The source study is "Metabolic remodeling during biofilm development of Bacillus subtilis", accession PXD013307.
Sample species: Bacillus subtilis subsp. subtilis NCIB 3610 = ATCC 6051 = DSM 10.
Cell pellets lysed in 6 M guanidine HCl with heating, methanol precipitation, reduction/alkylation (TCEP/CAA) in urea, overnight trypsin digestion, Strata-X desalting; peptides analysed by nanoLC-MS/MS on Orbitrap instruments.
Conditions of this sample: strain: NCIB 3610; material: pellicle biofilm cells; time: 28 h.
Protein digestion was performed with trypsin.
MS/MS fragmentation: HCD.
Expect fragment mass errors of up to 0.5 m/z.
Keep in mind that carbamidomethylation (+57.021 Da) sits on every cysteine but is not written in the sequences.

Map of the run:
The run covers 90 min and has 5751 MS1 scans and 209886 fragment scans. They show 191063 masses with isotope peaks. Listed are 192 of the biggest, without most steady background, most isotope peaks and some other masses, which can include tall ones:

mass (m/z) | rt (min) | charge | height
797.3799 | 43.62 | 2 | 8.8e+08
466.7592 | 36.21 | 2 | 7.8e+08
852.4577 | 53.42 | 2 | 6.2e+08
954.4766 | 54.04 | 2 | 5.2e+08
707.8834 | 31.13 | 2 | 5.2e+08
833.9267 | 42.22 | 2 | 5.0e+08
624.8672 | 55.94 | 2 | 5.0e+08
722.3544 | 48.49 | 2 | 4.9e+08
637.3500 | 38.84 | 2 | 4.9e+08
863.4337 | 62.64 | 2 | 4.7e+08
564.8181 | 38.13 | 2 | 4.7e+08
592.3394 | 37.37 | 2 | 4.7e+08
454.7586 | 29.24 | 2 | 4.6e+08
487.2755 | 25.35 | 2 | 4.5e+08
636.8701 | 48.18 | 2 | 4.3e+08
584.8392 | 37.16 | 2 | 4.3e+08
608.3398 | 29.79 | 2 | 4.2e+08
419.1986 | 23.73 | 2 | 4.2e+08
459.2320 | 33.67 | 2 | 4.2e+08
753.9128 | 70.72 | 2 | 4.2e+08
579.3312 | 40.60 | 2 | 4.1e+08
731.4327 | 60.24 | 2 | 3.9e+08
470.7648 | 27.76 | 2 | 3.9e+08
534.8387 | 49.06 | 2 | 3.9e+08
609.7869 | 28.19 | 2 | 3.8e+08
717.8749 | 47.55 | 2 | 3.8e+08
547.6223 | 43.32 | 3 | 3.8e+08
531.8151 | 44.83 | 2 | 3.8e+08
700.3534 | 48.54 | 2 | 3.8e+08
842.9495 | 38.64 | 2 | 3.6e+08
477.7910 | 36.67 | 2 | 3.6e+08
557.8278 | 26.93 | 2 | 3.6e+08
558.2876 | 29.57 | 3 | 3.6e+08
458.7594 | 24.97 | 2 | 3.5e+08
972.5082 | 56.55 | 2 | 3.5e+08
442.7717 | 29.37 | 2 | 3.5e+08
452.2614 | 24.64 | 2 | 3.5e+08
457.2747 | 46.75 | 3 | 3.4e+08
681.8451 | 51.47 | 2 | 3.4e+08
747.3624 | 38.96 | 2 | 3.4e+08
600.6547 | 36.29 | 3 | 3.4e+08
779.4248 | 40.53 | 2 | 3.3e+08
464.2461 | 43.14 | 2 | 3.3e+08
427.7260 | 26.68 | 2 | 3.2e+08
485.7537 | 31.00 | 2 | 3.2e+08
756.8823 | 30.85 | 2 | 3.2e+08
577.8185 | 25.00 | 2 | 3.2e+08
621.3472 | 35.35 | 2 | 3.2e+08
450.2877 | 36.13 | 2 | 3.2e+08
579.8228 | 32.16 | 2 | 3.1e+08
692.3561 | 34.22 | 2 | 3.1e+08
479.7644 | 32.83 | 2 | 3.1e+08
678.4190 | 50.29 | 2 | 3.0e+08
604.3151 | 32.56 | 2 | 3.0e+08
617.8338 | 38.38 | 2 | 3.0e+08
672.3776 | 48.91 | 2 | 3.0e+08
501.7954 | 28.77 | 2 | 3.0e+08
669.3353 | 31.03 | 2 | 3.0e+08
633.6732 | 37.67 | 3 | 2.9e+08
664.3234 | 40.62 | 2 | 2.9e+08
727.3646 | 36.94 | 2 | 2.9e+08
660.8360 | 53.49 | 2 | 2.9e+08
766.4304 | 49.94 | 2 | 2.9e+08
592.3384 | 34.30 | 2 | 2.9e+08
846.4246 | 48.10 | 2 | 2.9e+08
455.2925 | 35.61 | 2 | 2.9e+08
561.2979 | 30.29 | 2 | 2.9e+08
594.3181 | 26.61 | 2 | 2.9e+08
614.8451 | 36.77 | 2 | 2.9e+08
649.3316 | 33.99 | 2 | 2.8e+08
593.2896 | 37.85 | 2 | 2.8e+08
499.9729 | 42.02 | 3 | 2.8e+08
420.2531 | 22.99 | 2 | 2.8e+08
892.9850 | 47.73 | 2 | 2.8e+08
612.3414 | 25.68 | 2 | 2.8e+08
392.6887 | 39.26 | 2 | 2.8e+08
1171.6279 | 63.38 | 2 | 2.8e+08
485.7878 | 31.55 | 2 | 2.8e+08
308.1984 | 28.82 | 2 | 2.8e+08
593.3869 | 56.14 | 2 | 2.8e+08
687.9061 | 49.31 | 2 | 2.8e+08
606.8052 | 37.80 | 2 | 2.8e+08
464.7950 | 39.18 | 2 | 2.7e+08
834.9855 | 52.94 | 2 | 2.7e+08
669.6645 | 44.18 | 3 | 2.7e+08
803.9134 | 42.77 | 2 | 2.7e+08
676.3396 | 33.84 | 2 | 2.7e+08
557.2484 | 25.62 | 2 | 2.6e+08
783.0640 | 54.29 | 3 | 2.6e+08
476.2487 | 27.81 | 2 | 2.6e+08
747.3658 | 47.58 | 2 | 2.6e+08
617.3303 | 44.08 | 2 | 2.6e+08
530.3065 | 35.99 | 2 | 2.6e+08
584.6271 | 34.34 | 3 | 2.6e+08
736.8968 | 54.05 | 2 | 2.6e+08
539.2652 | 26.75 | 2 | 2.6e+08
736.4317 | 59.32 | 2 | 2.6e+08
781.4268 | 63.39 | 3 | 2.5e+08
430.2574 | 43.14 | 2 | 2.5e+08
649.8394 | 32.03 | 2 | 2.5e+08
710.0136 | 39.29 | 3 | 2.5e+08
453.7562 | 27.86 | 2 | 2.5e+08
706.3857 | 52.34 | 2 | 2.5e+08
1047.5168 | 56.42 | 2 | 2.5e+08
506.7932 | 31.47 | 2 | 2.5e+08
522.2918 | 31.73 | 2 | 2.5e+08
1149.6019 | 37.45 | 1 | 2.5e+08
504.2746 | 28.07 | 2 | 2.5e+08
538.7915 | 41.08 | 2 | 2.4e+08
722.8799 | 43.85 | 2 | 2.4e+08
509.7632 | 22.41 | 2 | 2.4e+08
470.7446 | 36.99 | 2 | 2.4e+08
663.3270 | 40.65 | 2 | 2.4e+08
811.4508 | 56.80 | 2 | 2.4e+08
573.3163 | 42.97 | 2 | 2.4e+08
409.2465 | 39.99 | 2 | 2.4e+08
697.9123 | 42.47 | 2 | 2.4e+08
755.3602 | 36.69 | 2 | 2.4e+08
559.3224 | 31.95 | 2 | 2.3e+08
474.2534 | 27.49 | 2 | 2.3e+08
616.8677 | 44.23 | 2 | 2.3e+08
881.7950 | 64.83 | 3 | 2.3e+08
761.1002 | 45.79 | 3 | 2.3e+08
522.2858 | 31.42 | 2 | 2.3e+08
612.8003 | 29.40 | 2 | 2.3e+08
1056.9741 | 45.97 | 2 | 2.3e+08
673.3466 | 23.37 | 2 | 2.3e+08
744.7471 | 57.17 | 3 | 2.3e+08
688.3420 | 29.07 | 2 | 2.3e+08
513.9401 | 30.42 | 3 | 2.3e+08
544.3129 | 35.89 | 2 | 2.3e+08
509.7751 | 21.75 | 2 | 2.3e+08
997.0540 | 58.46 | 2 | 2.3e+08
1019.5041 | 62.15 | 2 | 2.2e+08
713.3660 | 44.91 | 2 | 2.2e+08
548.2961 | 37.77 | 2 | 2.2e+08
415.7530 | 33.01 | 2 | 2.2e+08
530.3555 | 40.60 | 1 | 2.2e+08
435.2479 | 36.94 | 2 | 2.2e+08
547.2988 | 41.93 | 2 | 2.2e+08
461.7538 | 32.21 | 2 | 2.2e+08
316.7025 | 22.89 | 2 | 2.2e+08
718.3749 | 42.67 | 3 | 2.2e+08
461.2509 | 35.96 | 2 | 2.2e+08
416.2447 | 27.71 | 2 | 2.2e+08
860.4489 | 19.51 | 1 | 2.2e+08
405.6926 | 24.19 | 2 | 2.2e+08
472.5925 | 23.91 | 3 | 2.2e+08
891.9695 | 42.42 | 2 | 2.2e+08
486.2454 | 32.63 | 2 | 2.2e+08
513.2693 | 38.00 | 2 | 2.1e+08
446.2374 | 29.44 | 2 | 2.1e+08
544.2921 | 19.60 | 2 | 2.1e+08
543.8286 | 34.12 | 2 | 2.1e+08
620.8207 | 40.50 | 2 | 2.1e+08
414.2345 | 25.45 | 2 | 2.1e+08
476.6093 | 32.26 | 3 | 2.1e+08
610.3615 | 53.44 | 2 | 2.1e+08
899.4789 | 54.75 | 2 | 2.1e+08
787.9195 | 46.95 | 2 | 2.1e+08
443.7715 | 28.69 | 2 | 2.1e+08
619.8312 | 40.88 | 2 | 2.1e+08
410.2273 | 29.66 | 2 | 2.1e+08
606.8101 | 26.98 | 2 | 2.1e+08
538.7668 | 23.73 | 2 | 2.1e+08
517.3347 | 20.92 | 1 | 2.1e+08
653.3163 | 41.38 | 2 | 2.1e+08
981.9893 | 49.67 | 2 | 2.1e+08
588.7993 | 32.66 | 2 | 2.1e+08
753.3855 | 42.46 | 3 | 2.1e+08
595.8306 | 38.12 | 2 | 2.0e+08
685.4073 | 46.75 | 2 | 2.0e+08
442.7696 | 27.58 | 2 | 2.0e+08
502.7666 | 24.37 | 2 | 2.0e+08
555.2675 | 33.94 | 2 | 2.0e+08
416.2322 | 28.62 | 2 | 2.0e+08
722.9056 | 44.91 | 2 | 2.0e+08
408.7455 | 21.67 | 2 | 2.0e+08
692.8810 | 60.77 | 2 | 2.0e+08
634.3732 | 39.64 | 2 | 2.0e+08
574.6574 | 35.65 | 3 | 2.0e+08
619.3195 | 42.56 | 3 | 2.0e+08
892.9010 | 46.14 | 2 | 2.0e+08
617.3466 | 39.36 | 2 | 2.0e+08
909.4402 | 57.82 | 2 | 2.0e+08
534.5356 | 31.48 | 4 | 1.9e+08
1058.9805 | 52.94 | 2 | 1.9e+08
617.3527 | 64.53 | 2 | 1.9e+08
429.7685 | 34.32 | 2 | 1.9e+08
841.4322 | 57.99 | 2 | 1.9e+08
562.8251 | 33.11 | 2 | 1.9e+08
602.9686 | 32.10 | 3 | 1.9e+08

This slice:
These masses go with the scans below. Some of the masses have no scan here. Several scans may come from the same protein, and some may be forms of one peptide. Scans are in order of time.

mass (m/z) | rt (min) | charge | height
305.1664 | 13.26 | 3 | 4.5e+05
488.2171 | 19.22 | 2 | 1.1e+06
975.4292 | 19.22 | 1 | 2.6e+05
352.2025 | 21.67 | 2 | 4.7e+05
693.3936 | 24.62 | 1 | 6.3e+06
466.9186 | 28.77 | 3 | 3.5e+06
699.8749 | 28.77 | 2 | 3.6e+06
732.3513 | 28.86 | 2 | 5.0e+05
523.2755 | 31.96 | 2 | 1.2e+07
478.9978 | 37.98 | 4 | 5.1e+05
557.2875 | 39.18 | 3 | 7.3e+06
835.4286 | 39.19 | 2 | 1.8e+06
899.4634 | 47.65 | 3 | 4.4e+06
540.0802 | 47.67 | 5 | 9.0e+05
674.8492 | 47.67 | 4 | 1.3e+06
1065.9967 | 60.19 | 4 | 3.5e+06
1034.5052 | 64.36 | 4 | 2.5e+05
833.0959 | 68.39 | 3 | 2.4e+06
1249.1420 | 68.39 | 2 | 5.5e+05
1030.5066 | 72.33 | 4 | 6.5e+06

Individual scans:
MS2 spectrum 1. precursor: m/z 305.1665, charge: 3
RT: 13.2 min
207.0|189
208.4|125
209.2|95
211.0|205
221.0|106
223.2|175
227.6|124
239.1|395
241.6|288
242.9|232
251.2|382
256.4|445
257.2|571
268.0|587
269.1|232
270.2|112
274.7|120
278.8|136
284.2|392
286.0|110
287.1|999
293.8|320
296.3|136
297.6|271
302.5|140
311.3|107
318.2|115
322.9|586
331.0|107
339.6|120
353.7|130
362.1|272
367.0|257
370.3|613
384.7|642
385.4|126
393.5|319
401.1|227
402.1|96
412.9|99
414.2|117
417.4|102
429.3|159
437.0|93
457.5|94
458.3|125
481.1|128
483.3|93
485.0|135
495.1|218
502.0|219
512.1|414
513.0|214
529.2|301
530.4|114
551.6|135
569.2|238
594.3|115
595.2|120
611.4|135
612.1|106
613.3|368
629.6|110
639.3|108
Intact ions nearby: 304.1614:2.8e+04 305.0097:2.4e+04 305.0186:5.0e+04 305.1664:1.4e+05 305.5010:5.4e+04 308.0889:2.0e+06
Peptide matches: unidentified

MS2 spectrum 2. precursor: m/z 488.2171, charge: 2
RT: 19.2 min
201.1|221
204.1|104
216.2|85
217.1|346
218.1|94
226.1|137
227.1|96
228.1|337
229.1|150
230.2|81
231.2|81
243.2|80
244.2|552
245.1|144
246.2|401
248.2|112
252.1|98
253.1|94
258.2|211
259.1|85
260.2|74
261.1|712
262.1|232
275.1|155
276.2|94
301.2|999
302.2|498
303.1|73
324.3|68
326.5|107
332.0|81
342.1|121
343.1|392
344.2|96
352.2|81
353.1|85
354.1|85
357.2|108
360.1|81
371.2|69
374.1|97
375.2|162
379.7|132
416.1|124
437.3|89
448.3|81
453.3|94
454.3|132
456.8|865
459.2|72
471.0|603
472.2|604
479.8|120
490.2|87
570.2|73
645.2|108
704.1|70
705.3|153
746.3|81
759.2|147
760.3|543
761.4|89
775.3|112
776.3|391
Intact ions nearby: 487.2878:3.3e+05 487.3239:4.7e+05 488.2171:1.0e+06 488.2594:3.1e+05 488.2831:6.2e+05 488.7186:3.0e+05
Peptide matches:
#1 SEDDLDPGK (90%)
Source protein: Thiol-disulfide oxidoreductase YkuV (ykuV, O31699)
Ion assignments:
201.1|221 = unassigned
204.1|104 = y2
216.2|85 = unassigned
217.1|346 = b2
218.1|94 = unassigned
226.1|137 = unassigned
227.1|96 = unassigned
228.1|337 = unassigned
229.1|150 = unassigned
230.2|81 = unassigned
231.2|81 = unassigned
243.2|80 = unassigned
244.2|552 = unassigned
245.1|144 = unassigned
246.2|401 = unassigned
248.2|112 = unassigned
252.1|98 = unassigned
253.1|94 = unassigned
258.2|211 = unassigned
259.1|85 = unassigned
260.2|74 = unassigned
261.1|712 = unassigned
262.1|232 = unassigned
275.1|155 = unassigned
276.2|94 = unassigned
301.2|999 = y3
302.2|498 = unassigned
303.1|73 = unassigned
324.3|68 = unassigned
326.5|107 = unassigned
332.0|81 = b3
342.1|121 = unassigned
343.1|392 = unassigned
344.2|96 = unassigned
352.2|81 = unassigned
353.1|85 = unassigned
354.1|85 = unassigned
357.2|108 = unassigned
360.1|81 = unassigned
371.2|69 = y7-18(2+)
374.1|97 = unassigned
375.2|162 = unassigned
379.7|132 = unassigned
416.1|124 = y4
437.3|89 = unassigned
448.3|81 = unassigned
453.3|94 = unassigned
454.3|132 = unassigned
456.8|865 = unassigned
459.2|72 = unassigned
471.0|603 = unassigned
472.2|604 = unassigned
479.8|120 = unassigned
490.2|87 = unassigned
570.2|73 = unassigned
645.2|108 = unassigned
704.1|70 = unassigned
705.3|153 = unassigned
746.3|81 = unassigned
759.2|147 = y7
760.3|543 = unassigned
761.4|89 = unassigned
775.3|112 = unassigned
776.3|391 = unassigned

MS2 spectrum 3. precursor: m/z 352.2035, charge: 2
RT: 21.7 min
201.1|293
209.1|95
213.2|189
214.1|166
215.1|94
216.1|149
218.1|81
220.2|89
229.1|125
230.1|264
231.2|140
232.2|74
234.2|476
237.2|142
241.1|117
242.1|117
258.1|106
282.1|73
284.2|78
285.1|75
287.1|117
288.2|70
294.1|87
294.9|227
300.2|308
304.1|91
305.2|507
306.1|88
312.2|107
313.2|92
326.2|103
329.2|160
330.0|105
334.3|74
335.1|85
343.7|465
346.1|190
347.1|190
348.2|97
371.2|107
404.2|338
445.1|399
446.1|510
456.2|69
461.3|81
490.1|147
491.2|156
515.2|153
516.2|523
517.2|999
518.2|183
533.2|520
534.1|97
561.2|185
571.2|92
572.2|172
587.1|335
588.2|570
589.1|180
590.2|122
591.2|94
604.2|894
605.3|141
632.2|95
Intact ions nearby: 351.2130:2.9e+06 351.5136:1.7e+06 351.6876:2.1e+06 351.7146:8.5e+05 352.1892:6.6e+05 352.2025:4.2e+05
Peptide matches:
#1 LVSDAAK (30%)
Ion assignments:
201.1|293 = unassigned
209.1|95 = unassigned
213.2|189 = b2
214.1|166 = unassigned
215.1|94 = unassigned
216.1|149 = unassigned
218.1|81 = y2
220.2|89 = unassigned
229.1|125 = unassigned
230.1|264 = unassigned
231.2|140 = unassigned
232.2|74 = unassigned
234.2|476 = unassigned
237.2|142 = unassigned
241.1|117 = unassigned
242.1|117 = unassigned
258.1|106 = unassigned
282.1|73 = b3-18
284.2|78 = unassigned
285.1|75 = unassigned
287.1|117 = unassigned
288.2|70 = unassigned
294.1|87 = unassigned
294.9|227 = unassigned
300.2|308 = b3
304.1|91 = unassigned
305.2|507 = unassigned
306.1|88 = unassigned
312.2|107 = unassigned
313.2|92 = unassigned
326.2|103 = unassigned
329.2|160 = unassigned
330.0|105 = unassigned
334.3|74 = unassigned
335.1|85 = unassigned
343.7|465 = unassigned
346.1|190 = unassigned
347.1|190 = unassigned
348.2|97 = unassigned
371.2|107 = unassigned
404.2|338 = y4
445.1|399 = unassigned
446.1|510 = unassigned
456.2|69 = unassigned
461.3|81 = unassigned
490.1|147 = unassigned
491.2|156 = y5
515.2|153 = unassigned
516.2|523 = unassigned
517.2|999 = unassigned
518.2|183 = unassigned
533.2|520 = unassigned
534.1|97 = unassigned
561.2|185 = unassigned
571.2|92 = unassigned
572.2|172 = unassigned
587.1|335 = unassigned
588.2|570 = unassigned
589.1|180 = unassigned
590.2|122 = unassigned
591.2|94 = unassigned
604.2|894 = unassigned
605.3|141 = unassigned
632.2|95 = unassigned

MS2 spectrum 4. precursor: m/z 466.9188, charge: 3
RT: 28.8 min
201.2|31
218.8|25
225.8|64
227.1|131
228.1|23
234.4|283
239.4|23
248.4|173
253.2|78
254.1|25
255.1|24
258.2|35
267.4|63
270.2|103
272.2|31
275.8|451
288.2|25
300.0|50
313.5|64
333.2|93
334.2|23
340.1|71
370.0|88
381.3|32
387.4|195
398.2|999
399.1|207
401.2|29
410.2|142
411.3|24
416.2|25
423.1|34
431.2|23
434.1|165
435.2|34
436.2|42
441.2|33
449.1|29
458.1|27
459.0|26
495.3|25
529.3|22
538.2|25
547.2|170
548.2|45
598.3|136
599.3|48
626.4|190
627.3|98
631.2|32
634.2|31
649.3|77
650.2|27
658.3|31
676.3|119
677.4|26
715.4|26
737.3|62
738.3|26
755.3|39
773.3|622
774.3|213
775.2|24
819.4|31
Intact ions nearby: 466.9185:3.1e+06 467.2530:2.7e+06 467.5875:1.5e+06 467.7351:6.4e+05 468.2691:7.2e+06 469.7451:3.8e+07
Peptide matches:
#1 LRQPMPELTGEK (99%)
Source protein: Thiol-disulfide oxidoreductase YkuV (ykuV, O31699)
Ion assignments:
201.2|31 = unassigned
218.8|25 = unassigned
225.8|64 = unassigned
227.1|131 = unassigned
228.1|23 = unassigned
234.4|283 = unassigned
239.4|23 = unassigned
248.4|173 = b4(2+)
253.2|78 = unassigned
254.1|25 = unassigned
255.1|24 = unassigned
258.2|35 = unassigned
267.4|63 = unassigned
270.2|103 = b2
272.2|31 = unassigned
275.8|451 = unassigned
288.2|25 = unassigned
300.0|50 = unassigned
313.5|64 = unassigned
333.2|93 = y3
334.2|23 = unassigned
340.1|71 = unassigned
370.0|88 = unassigned
381.3|32 = unassigned
387.4|195 = y7(2+)
398.2|999 = b3
399.1|207 = b3 M+1
401.2|29 = unassigned
410.2|142 = unassigned
411.3|24 = unassigned
416.2|25 = unassigned
423.1|34 = unassigned
431.2|23 = unassigned
434.1|165 = y4
435.2|34 = y4 M+1
436.2|42 = unassigned
441.2|33 = unassigned
449.1|29 = unassigned
458.1|27 = unassigned
459.0|26 = unassigned
495.3|25 = b4
529.3|22 = unassigned
538.2|25 = unassigned
547.2|170 = y5
548.2|45 = y5 M+1
598.3|136 = a5
599.3|48 = unassigned
626.4|190 = b5
627.3|98 = b5 M+1
631.2|32 = unassigned
634.2|31 = unassigned
649.3|77 = unassigned
650.2|27 = unassigned
658.3|31 = unassigned
676.3|119 = y6
677.4|26 = y6 M+1
715.4|26 = unassigned
737.3|62 = unassigned
738.3|26 = unassigned
755.3|39 = unassigned
773.3|622 = y7
774.3|213 = y7 M+1
775.2|24 = unassigned
819.4|31 = unassigned

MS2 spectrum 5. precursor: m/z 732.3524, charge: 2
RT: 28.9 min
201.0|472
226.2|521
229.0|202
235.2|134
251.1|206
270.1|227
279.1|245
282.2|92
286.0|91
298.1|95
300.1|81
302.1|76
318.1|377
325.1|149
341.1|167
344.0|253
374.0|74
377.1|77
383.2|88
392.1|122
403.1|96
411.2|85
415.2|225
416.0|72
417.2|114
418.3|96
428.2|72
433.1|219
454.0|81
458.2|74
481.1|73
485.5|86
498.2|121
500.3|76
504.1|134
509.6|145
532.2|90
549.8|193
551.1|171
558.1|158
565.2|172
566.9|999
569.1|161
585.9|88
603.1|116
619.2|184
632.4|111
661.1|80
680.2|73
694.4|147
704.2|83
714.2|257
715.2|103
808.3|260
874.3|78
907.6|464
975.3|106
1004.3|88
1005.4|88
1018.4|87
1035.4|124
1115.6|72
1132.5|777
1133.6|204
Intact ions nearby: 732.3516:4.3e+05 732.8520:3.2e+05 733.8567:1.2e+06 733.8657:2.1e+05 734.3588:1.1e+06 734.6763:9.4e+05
Peptide matches:
#1 EAMPQVNEFRDK (99%)
Source protein: Thiol-disulfide oxidoreductase YkuV (ykuV, O31699)
Ion assignments:
201.0|472 = b2
226.2|521 = unassigned
229.0|202 = unassigned
235.2|134 = unassigned
251.1|206 = unassigned
270.1|227 = unassigned
279.1|245 = unassigned
282.2|92 = unassigned
286.0|91 = unassigned
298.1|95 = unassigned
300.1|81 = unassigned
302.1|76 = unassigned
318.1|377 = unassigned
325.1|149 = unassigned
341.1|167 = unassigned
344.0|253 = unassigned
374.0|74 = unassigned
377.1|77 = unassigned
383.2|88 = unassigned
392.1|122 = unassigned
403.1|96 = unassigned
411.2|85 = b4-18
415.2|225 = unassigned
416.0|72 = unassigned
417.2|114 = unassigned
418.3|96 = unassigned
428.2|72 = unassigned
433.1|219 = unassigned
454.0|81 = unassigned
458.2|74 = unassigned
481.1|73 = unassigned
485.5|86 = unassigned
498.2|121 = unassigned
500.3|76 = unassigned
504.1|134 = unassigned
509.6|145 = unassigned
532.2|90 = unassigned
549.8|193 = unassigned
551.1|171 = unassigned
558.1|158 = unassigned
565.2|172 = y4
566.9|999 = y9(2+)
569.1|161 = unassigned
585.9|88 = unassigned
603.1|116 = unassigned
619.2|184 = unassigned
632.4|111 = y10(2+)
661.1|80 = unassigned
680.2|73 = unassigned
694.4|147 = y5
704.2|83 = unassigned
714.2|257 = unassigned
715.2|103 = unassigned
808.3|260 = y6
874.3|78 = unassigned
907.6|464 = y7
975.3|106 = unassigned
1004.3|88 = unassigned
1005.4|88 = unassigned
1018.4|87 = y8-17 or a9
1035.4|124 = y8
1115.6|72 = y9-17
1132.5|777 = y9
1133.6|204 = y9 M+1

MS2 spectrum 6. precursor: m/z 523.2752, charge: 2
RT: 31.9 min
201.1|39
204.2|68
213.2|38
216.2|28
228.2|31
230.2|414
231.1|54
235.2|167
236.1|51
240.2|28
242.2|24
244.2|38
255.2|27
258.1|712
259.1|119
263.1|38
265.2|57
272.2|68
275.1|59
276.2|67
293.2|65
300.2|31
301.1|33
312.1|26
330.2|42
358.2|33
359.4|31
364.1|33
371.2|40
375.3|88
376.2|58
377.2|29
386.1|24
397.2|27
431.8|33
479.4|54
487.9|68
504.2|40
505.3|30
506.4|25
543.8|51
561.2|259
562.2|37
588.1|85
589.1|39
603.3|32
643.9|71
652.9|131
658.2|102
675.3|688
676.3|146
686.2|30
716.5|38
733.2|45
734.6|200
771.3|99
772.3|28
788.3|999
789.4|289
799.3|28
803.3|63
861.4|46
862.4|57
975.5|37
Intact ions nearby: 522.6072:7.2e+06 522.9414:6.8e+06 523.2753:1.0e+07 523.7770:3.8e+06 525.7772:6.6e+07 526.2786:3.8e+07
Peptide matches:
#1 AWLNGEVTR (99%)
Source protein: Thiol-disulfide oxidoreductase YkuV (ykuV, O31699)
Ion assignments:
201.1|39 = unassigned
204.2|68 = unassigned
213.2|38 = unassigned
216.2|28 = unassigned
228.2|31 = unassigned
230.2|414 = a2
231.1|54 = unassigned
235.2|167 = unassigned
236.1|51 = unassigned
240.2|28 = b2-18
242.2|24 = unassigned
244.2|38 = unassigned
255.2|27 = unassigned
258.1|712 = b2
259.1|119 = unassigned
263.1|38 = unassigned
265.2|57 = unassigned
272.2|68 = unassigned
275.1|59 = unassigned
276.2|67 = y2
293.2|65 = unassigned
300.2|31 = unassigned
301.1|33 = unassigned
312.1|26 = unassigned
330.2|42 = unassigned
358.2|33 = y3-17
359.4|31 = unassigned
364.1|33 = unassigned
371.2|40 = b3
375.3|88 = y3
376.2|58 = unassigned
377.2|29 = unassigned
386.1|24 = unassigned
397.2|27 = unassigned
431.8|33 = unassigned
479.4|54 = unassigned
487.9|68 = unassigned
504.2|40 = y4
505.3|30 = unassigned
506.4|25 = unassigned
543.8|51 = unassigned
561.2|259 = y5
562.2|37 = y5 M+1
588.1|85 = unassigned
589.1|39 = unassigned
603.3|32 = unassigned
643.9|71 = unassigned
652.9|131 = unassigned
658.2|102 = y6-17
675.3|688 = y6
676.3|146 = y6 M+1
686.2|30 = unassigned
716.5|38 = unassigned
733.2|45 = unassigned
734.6|200 = unassigned
771.3|99 = y7-17
772.3|28 = y7-17 M+1
788.3|999 = y7
789.4|289 = y7 M+1
799.3|28 = unassigned
803.3|63 = unassigned
861.4|46 = unassigned
862.4|57 = unassigned
975.5|37 = unassigned

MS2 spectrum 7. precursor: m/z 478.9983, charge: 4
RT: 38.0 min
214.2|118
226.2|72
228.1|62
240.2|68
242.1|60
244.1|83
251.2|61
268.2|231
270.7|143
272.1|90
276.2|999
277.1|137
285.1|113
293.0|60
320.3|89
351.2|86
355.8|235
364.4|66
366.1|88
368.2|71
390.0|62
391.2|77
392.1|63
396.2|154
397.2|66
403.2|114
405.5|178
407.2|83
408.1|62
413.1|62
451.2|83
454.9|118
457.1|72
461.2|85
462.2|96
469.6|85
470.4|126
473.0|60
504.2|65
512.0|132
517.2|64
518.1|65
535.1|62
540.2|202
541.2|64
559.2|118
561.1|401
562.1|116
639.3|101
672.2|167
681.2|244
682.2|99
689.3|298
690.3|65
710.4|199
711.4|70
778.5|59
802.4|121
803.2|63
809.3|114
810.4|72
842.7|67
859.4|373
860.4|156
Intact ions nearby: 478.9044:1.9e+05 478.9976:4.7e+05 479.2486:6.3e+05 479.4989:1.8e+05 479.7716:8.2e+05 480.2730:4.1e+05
Peptide matches:
#1 DKYQDQLNVVAVHMPR (99%)
Source protein: Thiol-disulfide oxidoreductase YkuV (ykuV, O31699)
Ion assignments:
214.2|118 = unassigned
226.2|72 = unassigned
228.1|62 = unassigned
240.2|68 = unassigned
242.1|60 = unassigned
244.1|83 = b2
251.2|61 = unassigned
268.2|231 = b4(2+)
270.7|143 = y4(2+)
272.1|90 = y2
276.2|999 = unassigned
277.1|137 = unassigned
285.1|113 = unassigned
293.0|60 = unassigned
320.3|89 = y5(2+)
351.2|86 = unassigned
355.8|235 = y6(2+)
364.4|66 = unassigned
366.1|88 = unassigned
368.2|71 = unassigned
390.0|62 = unassigned
391.2|77 = unassigned
392.1|63 = unassigned
396.2|154 = unassigned
397.2|66 = unassigned
403.2|114 = y3
405.5|178 = unassigned
407.2|83 = b3
408.1|62 = unassigned
413.1|62 = unassigned
451.2|83 = unassigned
454.9|118 = y8(2+)
457.1|72 = unassigned
461.2|85 = unassigned
462.2|96 = unassigned
469.6|85 = unassigned
470.4|126 = unassigned
473.0|60 = unassigned
504.2|65 = unassigned
512.0|132 = y9(2+)
517.2|64 = b4-18
518.1|65 = b4-17
535.1|62 = b4
540.2|202 = y4
541.2|64 = y4 M+1
559.2|118 = unassigned
561.1|401 = unassigned
562.1|116 = unassigned
639.3|101 = y5
672.2|167 = unassigned
681.2|244 = unassigned
682.2|99 = unassigned
689.3|298 = unassigned
690.3|65 = unassigned
710.4|199 = y6
711.4|70 = y6 M+1
778.5|59 = b6
802.4|121 = unassigned
803.2|63 = unassigned
809.3|114 = y7
810.4|72 = y7 M+1
842.7|67 = unassigned
859.4|373 = unassigned
860.4|156 = unassigned

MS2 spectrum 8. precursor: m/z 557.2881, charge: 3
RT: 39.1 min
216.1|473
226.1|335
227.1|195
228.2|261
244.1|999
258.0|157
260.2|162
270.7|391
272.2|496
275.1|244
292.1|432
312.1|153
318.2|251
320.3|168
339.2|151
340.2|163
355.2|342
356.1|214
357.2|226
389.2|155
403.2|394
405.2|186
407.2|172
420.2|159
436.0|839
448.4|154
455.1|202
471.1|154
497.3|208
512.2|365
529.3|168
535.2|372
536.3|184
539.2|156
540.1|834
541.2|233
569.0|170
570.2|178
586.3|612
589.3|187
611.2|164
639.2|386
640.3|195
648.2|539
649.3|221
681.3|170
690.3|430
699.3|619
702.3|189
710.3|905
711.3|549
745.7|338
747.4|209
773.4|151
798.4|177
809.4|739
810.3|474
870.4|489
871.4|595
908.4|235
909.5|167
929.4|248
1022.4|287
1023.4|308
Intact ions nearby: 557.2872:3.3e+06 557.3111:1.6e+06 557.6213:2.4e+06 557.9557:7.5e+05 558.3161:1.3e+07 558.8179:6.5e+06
Compared with scan 7, the neutral mass is about 243.12 Da lighter. Shared peaks include that scan's y3, y4, y5, y5(2+), y6, y7, y8(2+) and y9(2+). Moved by the same mass: that scan's b4 to 292.1 (b2 here), b6 to 535.2 (b4 here).
Peptide matches:
#1 YQDQLNVVAVHMPR (99%)
Source protein: Thiol-disulfide oxidoreductase YkuV (ykuV, O31699)
Ion assignments:
216.1|473 = unassigned
226.1|335 = unassigned
227.1|195 = unassigned
228.2|261 = unassigned
244.1|999 = unassigned
258.0|157 = unassigned
260.2|162 = unassigned
270.7|391 = y7(3+) or y4(2+)
272.2|496 = y2
275.1|244 = b2-17
292.1|432 = b2
312.1|153 = unassigned
318.2|251 = unassigned
320.3|168 = y5(2+)
339.2|151 = unassigned
340.2|163 = unassigned
355.2|342 = unassigned
356.1|214 = unassigned
357.2|226 = unassigned
389.2|155 = unassigned
403.2|394 = y3
405.2|186 = y7(2+)
407.2|172 = b3
420.2|159 = unassigned
436.0|839 = unassigned
448.4|154 = unassigned
455.1|202 = y8(2+)
471.1|154 = unassigned
497.3|208 = unassigned
512.2|365 = y9(2+)
529.3|168 = unassigned
535.2|372 = b4
536.3|184 = unassigned
539.2|156 = unassigned
540.1|834 = y4
541.2|233 = y4 M+1
569.0|170 = unassigned
570.2|178 = unassigned
586.3|612 = unassigned
589.3|187 = unassigned
611.2|164 = unassigned
639.2|386 = y5
640.3|195 = y5 M+1
648.2|539 = b5
649.3|221 = b5 M+1
681.3|170 = unassigned
690.3|430 = y12(2+)
699.3|619 = unassigned
702.3|189 = unassigned
710.3|905 = y6
711.3|549 = y6 M+1
745.7|338 = unassigned
747.4|209 = unassigned
773.4|151 = unassigned
798.4|177 = unassigned
809.4|739 = y7
810.3|474 = y7 M+1
870.4|489 = unassigned
871.4|595 = unassigned
908.4|235 = y8
909.5|167 = y8 M+1
929.4|248 = unassigned
1022.4|287 = y9
1023.4|308 = unassigned

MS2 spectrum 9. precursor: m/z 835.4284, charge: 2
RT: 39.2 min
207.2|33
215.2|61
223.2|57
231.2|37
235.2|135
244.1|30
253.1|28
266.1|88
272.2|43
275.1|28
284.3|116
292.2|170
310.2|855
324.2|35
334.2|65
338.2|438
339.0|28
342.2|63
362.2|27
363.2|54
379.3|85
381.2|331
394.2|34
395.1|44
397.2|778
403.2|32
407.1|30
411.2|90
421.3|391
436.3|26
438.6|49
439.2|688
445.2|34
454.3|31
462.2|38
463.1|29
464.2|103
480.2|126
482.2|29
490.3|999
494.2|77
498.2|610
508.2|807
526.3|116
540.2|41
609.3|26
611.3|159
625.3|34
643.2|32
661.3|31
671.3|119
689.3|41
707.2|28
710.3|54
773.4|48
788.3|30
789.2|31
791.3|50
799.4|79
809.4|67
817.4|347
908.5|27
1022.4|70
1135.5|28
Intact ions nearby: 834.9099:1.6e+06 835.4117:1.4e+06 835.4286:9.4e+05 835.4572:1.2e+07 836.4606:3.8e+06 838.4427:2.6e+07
Same neutral mass as scan 8, in a different charge state and at about the same time. Shared peaks include scan 8's b3, y2, y3, y4, y6, y7, y8 and y9.
Peptide matches:
#1 YQDQLNVVAVHMPR (90%)
Source protein: Thiol-disulfide oxidoreductase YkuV (ykuV, O31699)
Ion assignments:
207.2|33 = unassigned
215.2|61 = unassigned
223.2|57 = unassigned
231.2|37 = unassigned
235.2|135 = unassigned
244.1|30 = unassigned
253.1|28 = unassigned
266.1|88 = unassigned
272.2|43 = y2
275.1|28 = b2-17
284.3|116 = unassigned
292.2|170 = b2
310.2|855 = unassigned
324.2|35 = unassigned
334.2|65 = unassigned
338.2|438 = unassigned
339.0|28 = unassigned
342.2|63 = unassigned
362.2|27 = unassigned
363.2|54 = unassigned
379.3|85 = a3
381.2|331 = unassigned
394.2|34 = unassigned
395.1|44 = unassigned
397.2|778 = unassigned
403.2|32 = y3
407.1|30 = b3
411.2|90 = unassigned
421.3|391 = unassigned
436.3|26 = unassigned
438.6|49 = unassigned
439.2|688 = unassigned
445.2|34 = unassigned
454.3|31 = unassigned
462.2|38 = unassigned
463.1|29 = unassigned
464.2|103 = unassigned
480.2|126 = unassigned
482.2|29 = unassigned
490.3|999 = unassigned
494.2|77 = unassigned
498.2|610 = unassigned
508.2|807 = unassigned
526.3|116 = unassigned
540.2|41 = y4
609.3|26 = unassigned
611.3|159 = unassigned
625.3|34 = unassigned
643.2|32 = unassigned
661.3|31 = unassigned
671.3|119 = unassigned
689.3|41 = unassigned
707.2|28 = unassigned
710.3|54 = y6
773.4|48 = unassigned
788.3|30 = unassigned
789.2|31 = unassigned
791.3|50 = unassigned
799.4|79 = unassigned
809.4|67 = y7
817.4|347 = unassigned
908.5|27 = y8
1022.4|70 = y9
1135.5|28 = y10

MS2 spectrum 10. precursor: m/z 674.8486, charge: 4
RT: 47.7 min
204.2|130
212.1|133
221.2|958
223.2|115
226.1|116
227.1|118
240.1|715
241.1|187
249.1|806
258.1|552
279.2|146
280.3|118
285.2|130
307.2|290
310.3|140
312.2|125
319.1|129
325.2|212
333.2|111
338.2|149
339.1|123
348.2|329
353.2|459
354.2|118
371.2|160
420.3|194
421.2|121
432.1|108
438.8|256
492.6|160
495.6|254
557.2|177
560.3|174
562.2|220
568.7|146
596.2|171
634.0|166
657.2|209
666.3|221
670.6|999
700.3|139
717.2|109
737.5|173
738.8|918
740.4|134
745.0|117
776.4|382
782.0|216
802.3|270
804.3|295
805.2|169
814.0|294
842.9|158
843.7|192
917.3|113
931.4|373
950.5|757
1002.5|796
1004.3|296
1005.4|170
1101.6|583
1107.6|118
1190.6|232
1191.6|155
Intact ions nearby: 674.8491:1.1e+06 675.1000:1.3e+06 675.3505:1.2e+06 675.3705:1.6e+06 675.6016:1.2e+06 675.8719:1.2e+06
Peptide matches:
#1 EQLIGEKPTLIHFWSISCHLCK (99%)
Source protein: Thiol-disulfide oxidoreductase YkuV (ykuV, O31699)
Ion assignments:
204.2|130 = unassigned
212.1|133 = unassigned
221.2|958 = unassigned
223.2|115 = unassigned
226.1|116 = unassigned
227.1|118 = unassigned
240.1|715 = b2-18
241.1|187 = unassigned
249.1|806 = unassigned
258.1|552 = b2
279.2|146 = y4(2+)
280.3|118 = unassigned
285.2|130 = unassigned
307.2|290 = y2
310.3|140 = unassigned
312.2|125 = unassigned
319.1|129 = unassigned
325.2|212 = unassigned
333.2|111 = unassigned
338.2|149 = unassigned
339.1|123 = unassigned
348.2|329 = unassigned
353.2|459 = b3-18
354.2|118 = unassigned
371.2|160 = b3
420.3|194 = y3
421.2|121 = unassigned
432.1|108 = unassigned
438.8|256 = unassigned
492.6|160 = y11(3+)
495.6|254 = unassigned
557.2|177 = y4
560.3|174 = unassigned
562.2|220 = unassigned
568.7|146 = unassigned
596.2|171 = unassigned
634.0|166 = y15(3+)
657.2|209 = unassigned
666.3|221 = unassigned
670.6|999 = p-18(4+)
700.3|139 = y5-17
717.2|109 = y5
737.5|173 = unassigned
738.8|918 = y18(3+)
740.4|134 = unassigned
745.0|117 = b13-18(2+)
776.4|382 = y19(3+)
782.0|216 = unassigned
802.3|270 = unassigned
804.3|295 = y6
805.2|169 = y6 M+1
814.0|294 = y20(3+)
842.9|158 = unassigned
843.7|192 = unassigned
917.3|113 = y7
931.4|373 = unassigned
950.5|757 = unassigned
1002.5|796 = unassigned
1004.3|296 = unassigned
1005.4|170 = unassigned
1101.6|583 = unassigned
1107.6|118 = unassigned
1190.6|232 = y9
1191.6|155 = y9 M+1

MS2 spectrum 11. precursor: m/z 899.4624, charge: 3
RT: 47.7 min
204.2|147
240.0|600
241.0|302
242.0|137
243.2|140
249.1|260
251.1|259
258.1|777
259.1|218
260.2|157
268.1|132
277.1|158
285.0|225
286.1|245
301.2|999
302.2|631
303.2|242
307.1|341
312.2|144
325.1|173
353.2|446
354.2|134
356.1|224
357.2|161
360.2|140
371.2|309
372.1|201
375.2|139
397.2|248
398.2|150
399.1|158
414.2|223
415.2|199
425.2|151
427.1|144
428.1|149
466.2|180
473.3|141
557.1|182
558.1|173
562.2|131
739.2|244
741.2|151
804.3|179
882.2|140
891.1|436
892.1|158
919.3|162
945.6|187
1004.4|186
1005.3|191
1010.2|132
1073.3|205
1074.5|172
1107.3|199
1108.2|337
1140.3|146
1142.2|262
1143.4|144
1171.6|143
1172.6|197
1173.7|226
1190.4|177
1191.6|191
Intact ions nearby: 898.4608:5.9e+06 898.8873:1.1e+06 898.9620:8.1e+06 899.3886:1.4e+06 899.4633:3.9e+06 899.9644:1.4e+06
The same neutral mass as scan 10, in a different charge state and at about the same time. Shared peaks include scan 10's b2, b3, y2, y4, y6 and y9.
Peptide matches:
#1 EQLIGEKPTLIHFWSISCHLCK (90%)
Source protein: Thiol-disulfide oxidoreductase YkuV (ykuV, O31699)
Ion assignments:
204.2|147 = unassigned
240.0|600 = b2-18
241.0|302 = unassigned
242.0|137 = unassigned
243.2|140 = unassigned
249.1|260 = unassigned
251.1|259 = unassigned
258.1|777 = b2
259.1|218 = unassigned
260.2|157 = unassigned
268.1|132 = unassigned
277.1|158 = unassigned
285.0|225 = unassigned
286.1|245 = unassigned
301.2|999 = unassigned
302.2|631 = unassigned
303.2|242 = unassigned
307.1|341 = y2
312.2|144 = unassigned
325.1|173 = unassigned
353.2|446 = b3-18
354.2|134 = b3-18 M+1
356.1|224 = unassigned
357.2|161 = unassigned
360.2|140 = unassigned
371.2|309 = b3
372.1|201 = unassigned
375.2|139 = unassigned
397.2|248 = unassigned
398.2|150 = unassigned
399.1|158 = unassigned
414.2|223 = unassigned
415.2|199 = unassigned
425.2|151 = unassigned
427.1|144 = unassigned
428.1|149 = unassigned
466.2|180 = b4-18
473.3|141 = unassigned
557.1|182 = y4
558.1|173 = unassigned
562.2|131 = unassigned
739.2|244 = unassigned
741.2|151 = unassigned
804.3|179 = y6
882.2|140 = unassigned
891.1|436 = unassigned
892.1|158 = unassigned
919.3|162 = unassigned
945.6|187 = unassigned
1004.4|186 = y8
1005.3|191 = unassigned
1010.2|132 = unassigned
1073.3|205 = unassigned
1074.5|172 = unassigned
1107.3|199 = y18(2+)
1108.2|337 = unassigned
1140.3|146 = unassigned
1142.2|262 = unassigned
1143.4|144 = unassigned
1171.6|143 = unassigned
1172.6|197 = y9-18
1173.7|226 = unassigned
1190.4|177 = y9
1191.6|191 = unassigned

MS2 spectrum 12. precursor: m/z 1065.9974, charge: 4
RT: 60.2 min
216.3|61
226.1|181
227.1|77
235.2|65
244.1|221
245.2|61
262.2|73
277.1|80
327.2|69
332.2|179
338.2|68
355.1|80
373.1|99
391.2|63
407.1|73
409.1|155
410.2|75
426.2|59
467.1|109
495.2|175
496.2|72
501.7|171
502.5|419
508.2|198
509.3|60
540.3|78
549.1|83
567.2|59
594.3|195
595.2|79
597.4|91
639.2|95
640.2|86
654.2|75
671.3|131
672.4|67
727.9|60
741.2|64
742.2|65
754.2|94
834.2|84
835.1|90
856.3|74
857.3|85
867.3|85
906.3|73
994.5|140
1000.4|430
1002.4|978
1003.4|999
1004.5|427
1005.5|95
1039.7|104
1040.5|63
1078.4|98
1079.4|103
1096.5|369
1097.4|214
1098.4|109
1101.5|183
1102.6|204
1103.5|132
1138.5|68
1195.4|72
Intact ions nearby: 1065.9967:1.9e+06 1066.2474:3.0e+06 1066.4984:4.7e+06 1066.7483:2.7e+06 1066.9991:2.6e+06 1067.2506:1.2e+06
Peptide matches:
#1 ETAAEHDITQPIFVDSDHALTDAFENEYVPAYYVFDK (90%)
Source protein: Thiol-disulfide oxidoreductase YkuV (ykuV, O31699)
Ion assignments:
216.3|61 = unassigned
226.1|181 = unassigned
227.1|77 = unassigned
235.2|65 = unassigned
244.1|221 = y2-18
245.2|61 = unassigned
262.2|73 = y2
277.1|80 = unassigned
327.2|69 = unassigned
332.2|179 = unassigned
338.2|68 = unassigned
355.1|80 = b4-18
373.1|99 = b4
391.2|63 = y3-18
407.1|73 = unassigned
409.1|155 = y3
410.2|75 = unassigned
426.2|59 = unassigned
467.1|109 = unassigned
495.2|175 = unassigned
496.2|72 = unassigned
501.7|171 = y8(2+)
502.5|419 = unassigned
508.2|198 = y4
509.3|60 = y4 M+1
540.3|78 = unassigned
549.1|83 = unassigned
567.2|59 = unassigned
594.3|195 = unassigned
595.2|79 = unassigned
597.4|91 = b11(2+)
639.2|95 = b6
640.2|86 = unassigned
654.2|75 = unassigned
671.3|131 = y5
672.4|67 = y5 M+1
727.9|60 = unassigned
741.2|64 = unassigned
742.2|65 = unassigned
754.2|94 = b7
834.2|84 = y6 or b15(2+)
835.1|90 = unassigned
856.3|74 = unassigned
857.3|85 = unassigned
867.3|85 = b8
906.3|73 = unassigned
994.5|140 = unassigned
1000.4|430 = unassigned
1002.4|978 = y8
1003.4|999 = unassigned
1004.5|427 = unassigned
1005.5|95 = unassigned
1039.7|104 = b19(2+)
1040.5|63 = unassigned
1078.4|98 = b10-18
1079.4|103 = b10-17
1096.5|369 = unassigned
1097.4|214 = unassigned
1098.4|109 = unassigned
1101.5|183 = y9
1102.6|204 = unassigned
1103.5|132 = unassigned
1138.5|68 = unassigned
1195.4|72 = unassigned

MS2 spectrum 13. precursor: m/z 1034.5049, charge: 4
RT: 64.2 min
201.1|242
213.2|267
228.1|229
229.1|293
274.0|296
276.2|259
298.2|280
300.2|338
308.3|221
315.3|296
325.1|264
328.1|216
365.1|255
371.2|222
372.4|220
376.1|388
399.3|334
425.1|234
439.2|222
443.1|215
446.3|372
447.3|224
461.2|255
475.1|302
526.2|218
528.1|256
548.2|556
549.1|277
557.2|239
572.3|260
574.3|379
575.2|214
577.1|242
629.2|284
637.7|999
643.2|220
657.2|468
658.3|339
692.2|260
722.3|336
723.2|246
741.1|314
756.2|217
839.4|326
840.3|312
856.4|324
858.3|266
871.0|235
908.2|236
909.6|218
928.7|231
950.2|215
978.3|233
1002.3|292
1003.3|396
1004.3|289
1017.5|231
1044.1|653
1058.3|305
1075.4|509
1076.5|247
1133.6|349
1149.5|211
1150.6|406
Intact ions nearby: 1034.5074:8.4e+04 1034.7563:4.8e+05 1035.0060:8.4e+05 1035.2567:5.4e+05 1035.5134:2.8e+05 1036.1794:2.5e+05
Peptide matches:
#1 VLYVNNENEPTSFDPPIGFNNVSWQPLNNIM(+15.99)EGLTR (90%)
Source protein: Dipeptide-binding protein DppE (dppE, P26906)
Ion assignments:
201.1|242 = unassigned
213.2|267 = b2
228.1|229 = unassigned
229.1|293 = unassigned
274.0|296 = unassigned
276.2|259 = y2
298.2|280 = unassigned
300.2|338 = unassigned
308.3|221 = unassigned
315.3|296 = unassigned
325.1|264 = unassigned
328.1|216 = unassigned
365.1|255 = unassigned
371.2|222 = y3-18
372.4|220 = unassigned
376.1|388 = b3
399.3|334 = unassigned
425.1|234 = unassigned
439.2|222 = unassigned
443.1|215 = unassigned
446.3|372 = y4
447.3|224 = unassigned
461.2|255 = unassigned
475.1|302 = b4
526.2|218 = unassigned
528.1|256 = unassigned
548.2|556 = unassigned
549.1|277 = unassigned
557.2|239 = y5-18
572.3|260 = b5-17
574.3|379 = unassigned
575.2|214 = unassigned
577.1|242 = unassigned
629.2|284 = unassigned
637.7|999 = unassigned
643.2|220 = unassigned
657.2|468 = unassigned
658.3|339 = unassigned
692.2|260 = unassigned
722.3|336 = y6
723.2|246 = unassigned
741.1|314 = unassigned
756.2|217 = unassigned
839.4|326 = unassigned
840.3|312 = unassigned
856.4|324 = unassigned
858.3|266 = unassigned
871.0|235 = unassigned
908.2|236 = unassigned
909.6|218 = unassigned
928.7|231 = unassigned
950.2|215 = unassigned
978.3|233 = unassigned
1002.3|292 = unassigned
1003.3|396 = unassigned
1004.3|289 = unassigned
1017.5|231 = unassigned
1044.1|653 = unassigned
1058.3|305 = unassigned
1075.4|509 = b9 or y18(2+)
1076.5|247 = unassigned
1133.6|349 = unassigned
1149.5|211 = unassigned
1150.6|406 = unassigned

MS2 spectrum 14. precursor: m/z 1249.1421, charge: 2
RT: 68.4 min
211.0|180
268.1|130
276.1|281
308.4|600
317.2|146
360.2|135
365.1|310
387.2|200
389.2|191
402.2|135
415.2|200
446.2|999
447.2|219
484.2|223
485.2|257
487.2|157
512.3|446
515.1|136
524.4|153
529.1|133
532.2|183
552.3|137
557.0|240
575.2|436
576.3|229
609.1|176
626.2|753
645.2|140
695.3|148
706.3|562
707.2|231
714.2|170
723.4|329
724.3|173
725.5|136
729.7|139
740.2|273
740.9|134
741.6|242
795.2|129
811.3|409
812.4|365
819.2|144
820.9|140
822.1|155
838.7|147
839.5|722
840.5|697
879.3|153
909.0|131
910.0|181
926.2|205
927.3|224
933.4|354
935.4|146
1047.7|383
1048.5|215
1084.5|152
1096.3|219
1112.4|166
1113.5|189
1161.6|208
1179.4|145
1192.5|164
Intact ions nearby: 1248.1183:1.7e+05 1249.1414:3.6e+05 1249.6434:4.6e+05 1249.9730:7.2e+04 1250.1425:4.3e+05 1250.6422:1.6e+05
Peptide matches:
#1 PPIGFNNVSWQPLNNIMEGLTR (99%)
Source protein: Dipeptide-binding protein DppE (dppE, P26906)
Ion assignments:
211.0|180 = unassigned
268.1|130 = unassigned
276.1|281 = y2
308.4|600 = unassigned
317.2|146 = unassigned
360.2|135 = unassigned
365.1|310 = b4
387.2|200 = unassigned
389.2|191 = y3
402.2|135 = unassigned
415.2|200 = unassigned
446.2|999 = y4
447.2|219 = y4 M+1
484.2|223 = a5
485.2|257 = unassigned
487.2|157 = unassigned
512.3|446 = b5
515.1|136 = unassigned
524.4|153 = unassigned
529.1|133 = unassigned
532.2|183 = unassigned
552.3|137 = unassigned
557.0|240 = unassigned
575.2|436 = y5
576.3|229 = unassigned
609.1|176 = b6-17
626.2|753 = b6
645.2|140 = unassigned
695.3|148 = unassigned
706.3|562 = y6
707.2|231 = y6 M+1
714.2|170 = unassigned
723.4|329 = b7-17
724.3|173 = b7-17 M+1
725.5|136 = unassigned
729.7|139 = unassigned
740.2|273 = b7
740.9|134 = unassigned
741.6|242 = unassigned
795.2|129 = unassigned
811.3|409 = a8
812.4|365 = unassigned
819.2|144 = unassigned
820.9|140 = unassigned
822.1|155 = unassigned
838.7|147 = unassigned
839.5|722 = b8
840.5|697 = unassigned
879.3|153 = unassigned
909.0|131 = unassigned
910.0|181 = unassigned
926.2|205 = unassigned
927.3|224 = unassigned
933.4|354 = y8
935.4|146 = unassigned
1047.7|383 = unassigned
1048.5|215 = unassigned
1084.5|152 = a10
1096.3|219 = unassigned
1112.4|166 = b10
1113.5|189 = unassigned
1161.6|208 = unassigned
1179.4|145 = unassigned
1192.5|164 = unassigned

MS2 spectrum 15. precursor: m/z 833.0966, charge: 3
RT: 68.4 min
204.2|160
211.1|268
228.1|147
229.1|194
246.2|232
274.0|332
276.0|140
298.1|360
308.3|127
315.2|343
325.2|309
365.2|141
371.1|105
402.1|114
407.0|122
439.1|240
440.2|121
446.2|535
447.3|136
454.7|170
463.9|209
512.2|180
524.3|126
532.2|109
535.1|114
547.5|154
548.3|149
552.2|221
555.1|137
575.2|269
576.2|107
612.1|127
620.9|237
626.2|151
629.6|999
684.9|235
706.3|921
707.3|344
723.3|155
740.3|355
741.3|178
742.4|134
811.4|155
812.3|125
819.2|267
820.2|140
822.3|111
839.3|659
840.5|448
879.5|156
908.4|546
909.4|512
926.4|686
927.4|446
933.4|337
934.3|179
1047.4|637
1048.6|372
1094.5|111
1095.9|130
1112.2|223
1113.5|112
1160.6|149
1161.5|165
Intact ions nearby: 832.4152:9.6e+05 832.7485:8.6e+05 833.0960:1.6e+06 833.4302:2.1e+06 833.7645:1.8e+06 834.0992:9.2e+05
Same neutral mass as scan 14, at another charge and at about the same time. Shared peaks include that scan's b6, b7, b8, y2, y4, y5, y6 and y8.
Peptide matches:
#1 PPIGFNNVSWQPLNNIMEGLTR (99%)
Source protein: Dipeptide-binding protein DppE (dppE, P26906)
Ion assignments:
204.2|160 = unassigned
211.1|268 = unassigned
228.1|147 = unassigned
229.1|194 = unassigned
246.2|232 = unassigned
274.0|332 = unassigned
276.0|140 = y2
298.1|360 = unassigned
308.3|127 = b3
315.2|343 = unassigned
325.2|309 = unassigned
365.2|141 = b4
371.1|105 = unassigned
402.1|114 = unassigned
407.0|122 = unassigned
439.1|240 = unassigned
440.2|121 = unassigned
446.2|535 = y4
447.3|136 = y4 M+1
454.7|170 = unassigned
463.9|209 = unassigned
512.2|180 = b5
524.3|126 = y9(2+)
532.2|109 = unassigned
535.1|114 = unassigned
547.5|154 = unassigned
548.3|149 = unassigned
552.2|221 = unassigned
555.1|137 = unassigned
575.2|269 = y5
576.2|107 = y5 M+1
612.1|127 = unassigned
620.9|237 = b11(2+)
626.2|151 = b6
629.6|999 = y11(2+)
684.9|235 = unassigned
706.3|921 = y6
707.3|344 = y6 M+1
723.3|155 = b7-17
740.3|355 = b7
741.3|178 = b7 M+1
742.4|134 = unassigned
811.4|155 = a8
812.3|125 = unassigned
819.2|267 = y7
820.2|140 = y7 M+1
822.3|111 = b8-17
839.3|659 = b8
840.5|448 = b8 M+1
879.5|156 = y15(2+)
908.4|546 = b9-18
909.4|512 = unassigned
926.4|686 = b9
927.4|446 = b9 M+1
933.4|337 = y8
934.3|179 = y8 M+1
1047.4|637 = y9
1048.6|372 = y9 M+1
1094.5|111 = b10-18
1095.9|130 = unassigned
1112.2|223 = unassigned
1113.5|112 = unassigned
1160.6|149 = y10
1161.5|165 = unassigned

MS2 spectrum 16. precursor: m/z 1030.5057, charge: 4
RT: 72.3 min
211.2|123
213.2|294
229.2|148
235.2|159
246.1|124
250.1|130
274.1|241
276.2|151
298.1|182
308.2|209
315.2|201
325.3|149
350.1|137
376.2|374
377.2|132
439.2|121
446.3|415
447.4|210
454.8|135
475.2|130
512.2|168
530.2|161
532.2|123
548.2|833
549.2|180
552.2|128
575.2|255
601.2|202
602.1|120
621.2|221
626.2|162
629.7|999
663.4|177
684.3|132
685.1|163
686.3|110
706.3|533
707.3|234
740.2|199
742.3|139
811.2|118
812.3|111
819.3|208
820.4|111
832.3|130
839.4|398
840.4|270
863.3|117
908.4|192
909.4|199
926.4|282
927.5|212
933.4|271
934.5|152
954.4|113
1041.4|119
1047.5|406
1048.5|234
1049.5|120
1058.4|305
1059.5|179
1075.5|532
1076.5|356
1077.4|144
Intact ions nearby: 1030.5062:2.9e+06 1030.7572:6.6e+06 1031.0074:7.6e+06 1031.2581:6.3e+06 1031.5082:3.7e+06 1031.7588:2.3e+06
Against scan 13, the neutral mass is about 16.00 Da lighter. Shared peaks include scan 13's b2, b3, b4, y2 and y4. Shifted by that mass: scan 13's y6 to 706.3.
Peptide matches:
#1 VLYVNNENEPTSFDPPIGFNNVSWQPLNNIMEGLTR (90%)
Source protein: Dipeptide-binding protein DppE (dppE, P26906)
Ion assignments:
211.2|123 = unassigned
213.2|294 = b2
229.2|148 = unassigned
235.2|159 = unassigned
246.1|124 = unassigned
250.1|130 = unassigned
274.1|241 = unassigned
276.2|151 = y2
298.1|182 = unassigned
308.2|209 = unassigned
315.2|201 = unassigned
325.3|149 = unassigned
350.1|137 = unassigned
376.2|374 = b3
377.2|132 = b3 M+1
439.2|121 = unassigned
446.3|415 = y4
447.4|210 = unassigned
454.8|135 = unassigned
475.2|130 = b4
512.2|168 = unassigned
530.2|161 = unassigned
532.2|123 = unassigned
548.2|833 = unassigned
549.2|180 = unassigned
552.2|128 = unassigned
575.2|255 = y5
601.2|202 = unassigned
602.1|120 = unassigned
621.2|221 = unassigned
626.2|162 = unassigned
629.7|999 = unassigned
663.4|177 = unassigned
684.3|132 = unassigned
685.1|163 = unassigned
686.3|110 = unassigned
706.3|533 = y6
707.3|234 = y6 M+1
740.2|199 = unassigned
742.3|139 = unassigned
811.2|118 = unassigned
812.3|111 = unassigned
819.3|208 = y7
820.4|111 = y7 M+1
832.3|130 = b7
839.4|398 = unassigned
840.4|270 = unassigned
863.3|117 = unassigned
908.4|192 = unassigned
909.4|199 = unassigned
926.4|282 = unassigned
927.5|212 = unassigned
933.4|271 = y8
934.5|152 = y8 M+1
954.4|113 = unassigned
1041.4|119 = unassigned
1047.5|406 = y9
1048.5|234 = y9 M+1
1049.5|120 = unassigned
1058.4|305 = unassigned
1059.5|179 = unassigned
1075.5|532 = b9
1076.5|356 = b9 M+1
1077.4|144 = unassigned

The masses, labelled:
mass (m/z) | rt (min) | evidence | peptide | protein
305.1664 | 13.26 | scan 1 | unknown | -
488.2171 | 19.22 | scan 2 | SEDDLDPGK | ykuV
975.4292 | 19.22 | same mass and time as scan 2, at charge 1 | SEDDLDPGK | ykuV
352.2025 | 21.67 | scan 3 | LVSDAAK (only a guess) | -
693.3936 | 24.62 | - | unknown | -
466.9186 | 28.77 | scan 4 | LRQPMPELTGEK | ykuV
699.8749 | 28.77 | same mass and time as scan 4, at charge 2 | LRQPMPELTGEK | ykuV
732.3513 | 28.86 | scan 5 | EAMPQVNEFRDK | ykuV
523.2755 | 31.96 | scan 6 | AWLNGEVTR | ykuV
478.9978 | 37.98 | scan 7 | DKYQDQLNVVAVHMPR | ykuV
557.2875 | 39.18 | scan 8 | YQDQLNVVAVHMPR | ykuV
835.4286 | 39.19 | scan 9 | YQDQLNVVAVHMPR | ykuV
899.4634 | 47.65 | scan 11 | EQLIGEKPTLIHFWSISCHLCK | ykuV
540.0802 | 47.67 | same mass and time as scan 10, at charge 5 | EQLIGEKPTLIHFWSISCHLCK | ykuV
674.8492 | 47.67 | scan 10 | EQLIGEKPTLIHFWSISCHLCK | ykuV
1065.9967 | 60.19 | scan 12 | ETAAEHDITQPIFVDSDHALTDAFENEYVPAYYVFDK | ykuV
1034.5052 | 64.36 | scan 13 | VLYVNNENEPTSFDPPIGFNNVSWQPLNNIM(+15.99)EGLTR | dppE
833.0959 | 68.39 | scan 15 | PPIGFNNVSWQPLNNIMEGLTR | dppE
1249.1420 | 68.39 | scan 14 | PPIGFNNVSWQPLNNIMEGLTR | dppE
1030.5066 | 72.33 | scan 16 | VLYVNNENEPTSFDPPIGFNNVSWQPLNNIMEGLTR | dppE

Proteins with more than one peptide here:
- Scans 2, 4, 5, 6, 7, 8, 9, 10, 11 and 12: 8 peptides of Thiol-disulfide oxidoreductase YkuV (ykuV, O31699). These scans cover residues 3-80 and 83-119 of its 148 residues.
- Scans 13, 14, 15 and 16: 2 peptides of Dipeptide-binding protein DppE (dppE, P26906). These scans cover residues 45-80 of its 543 residues.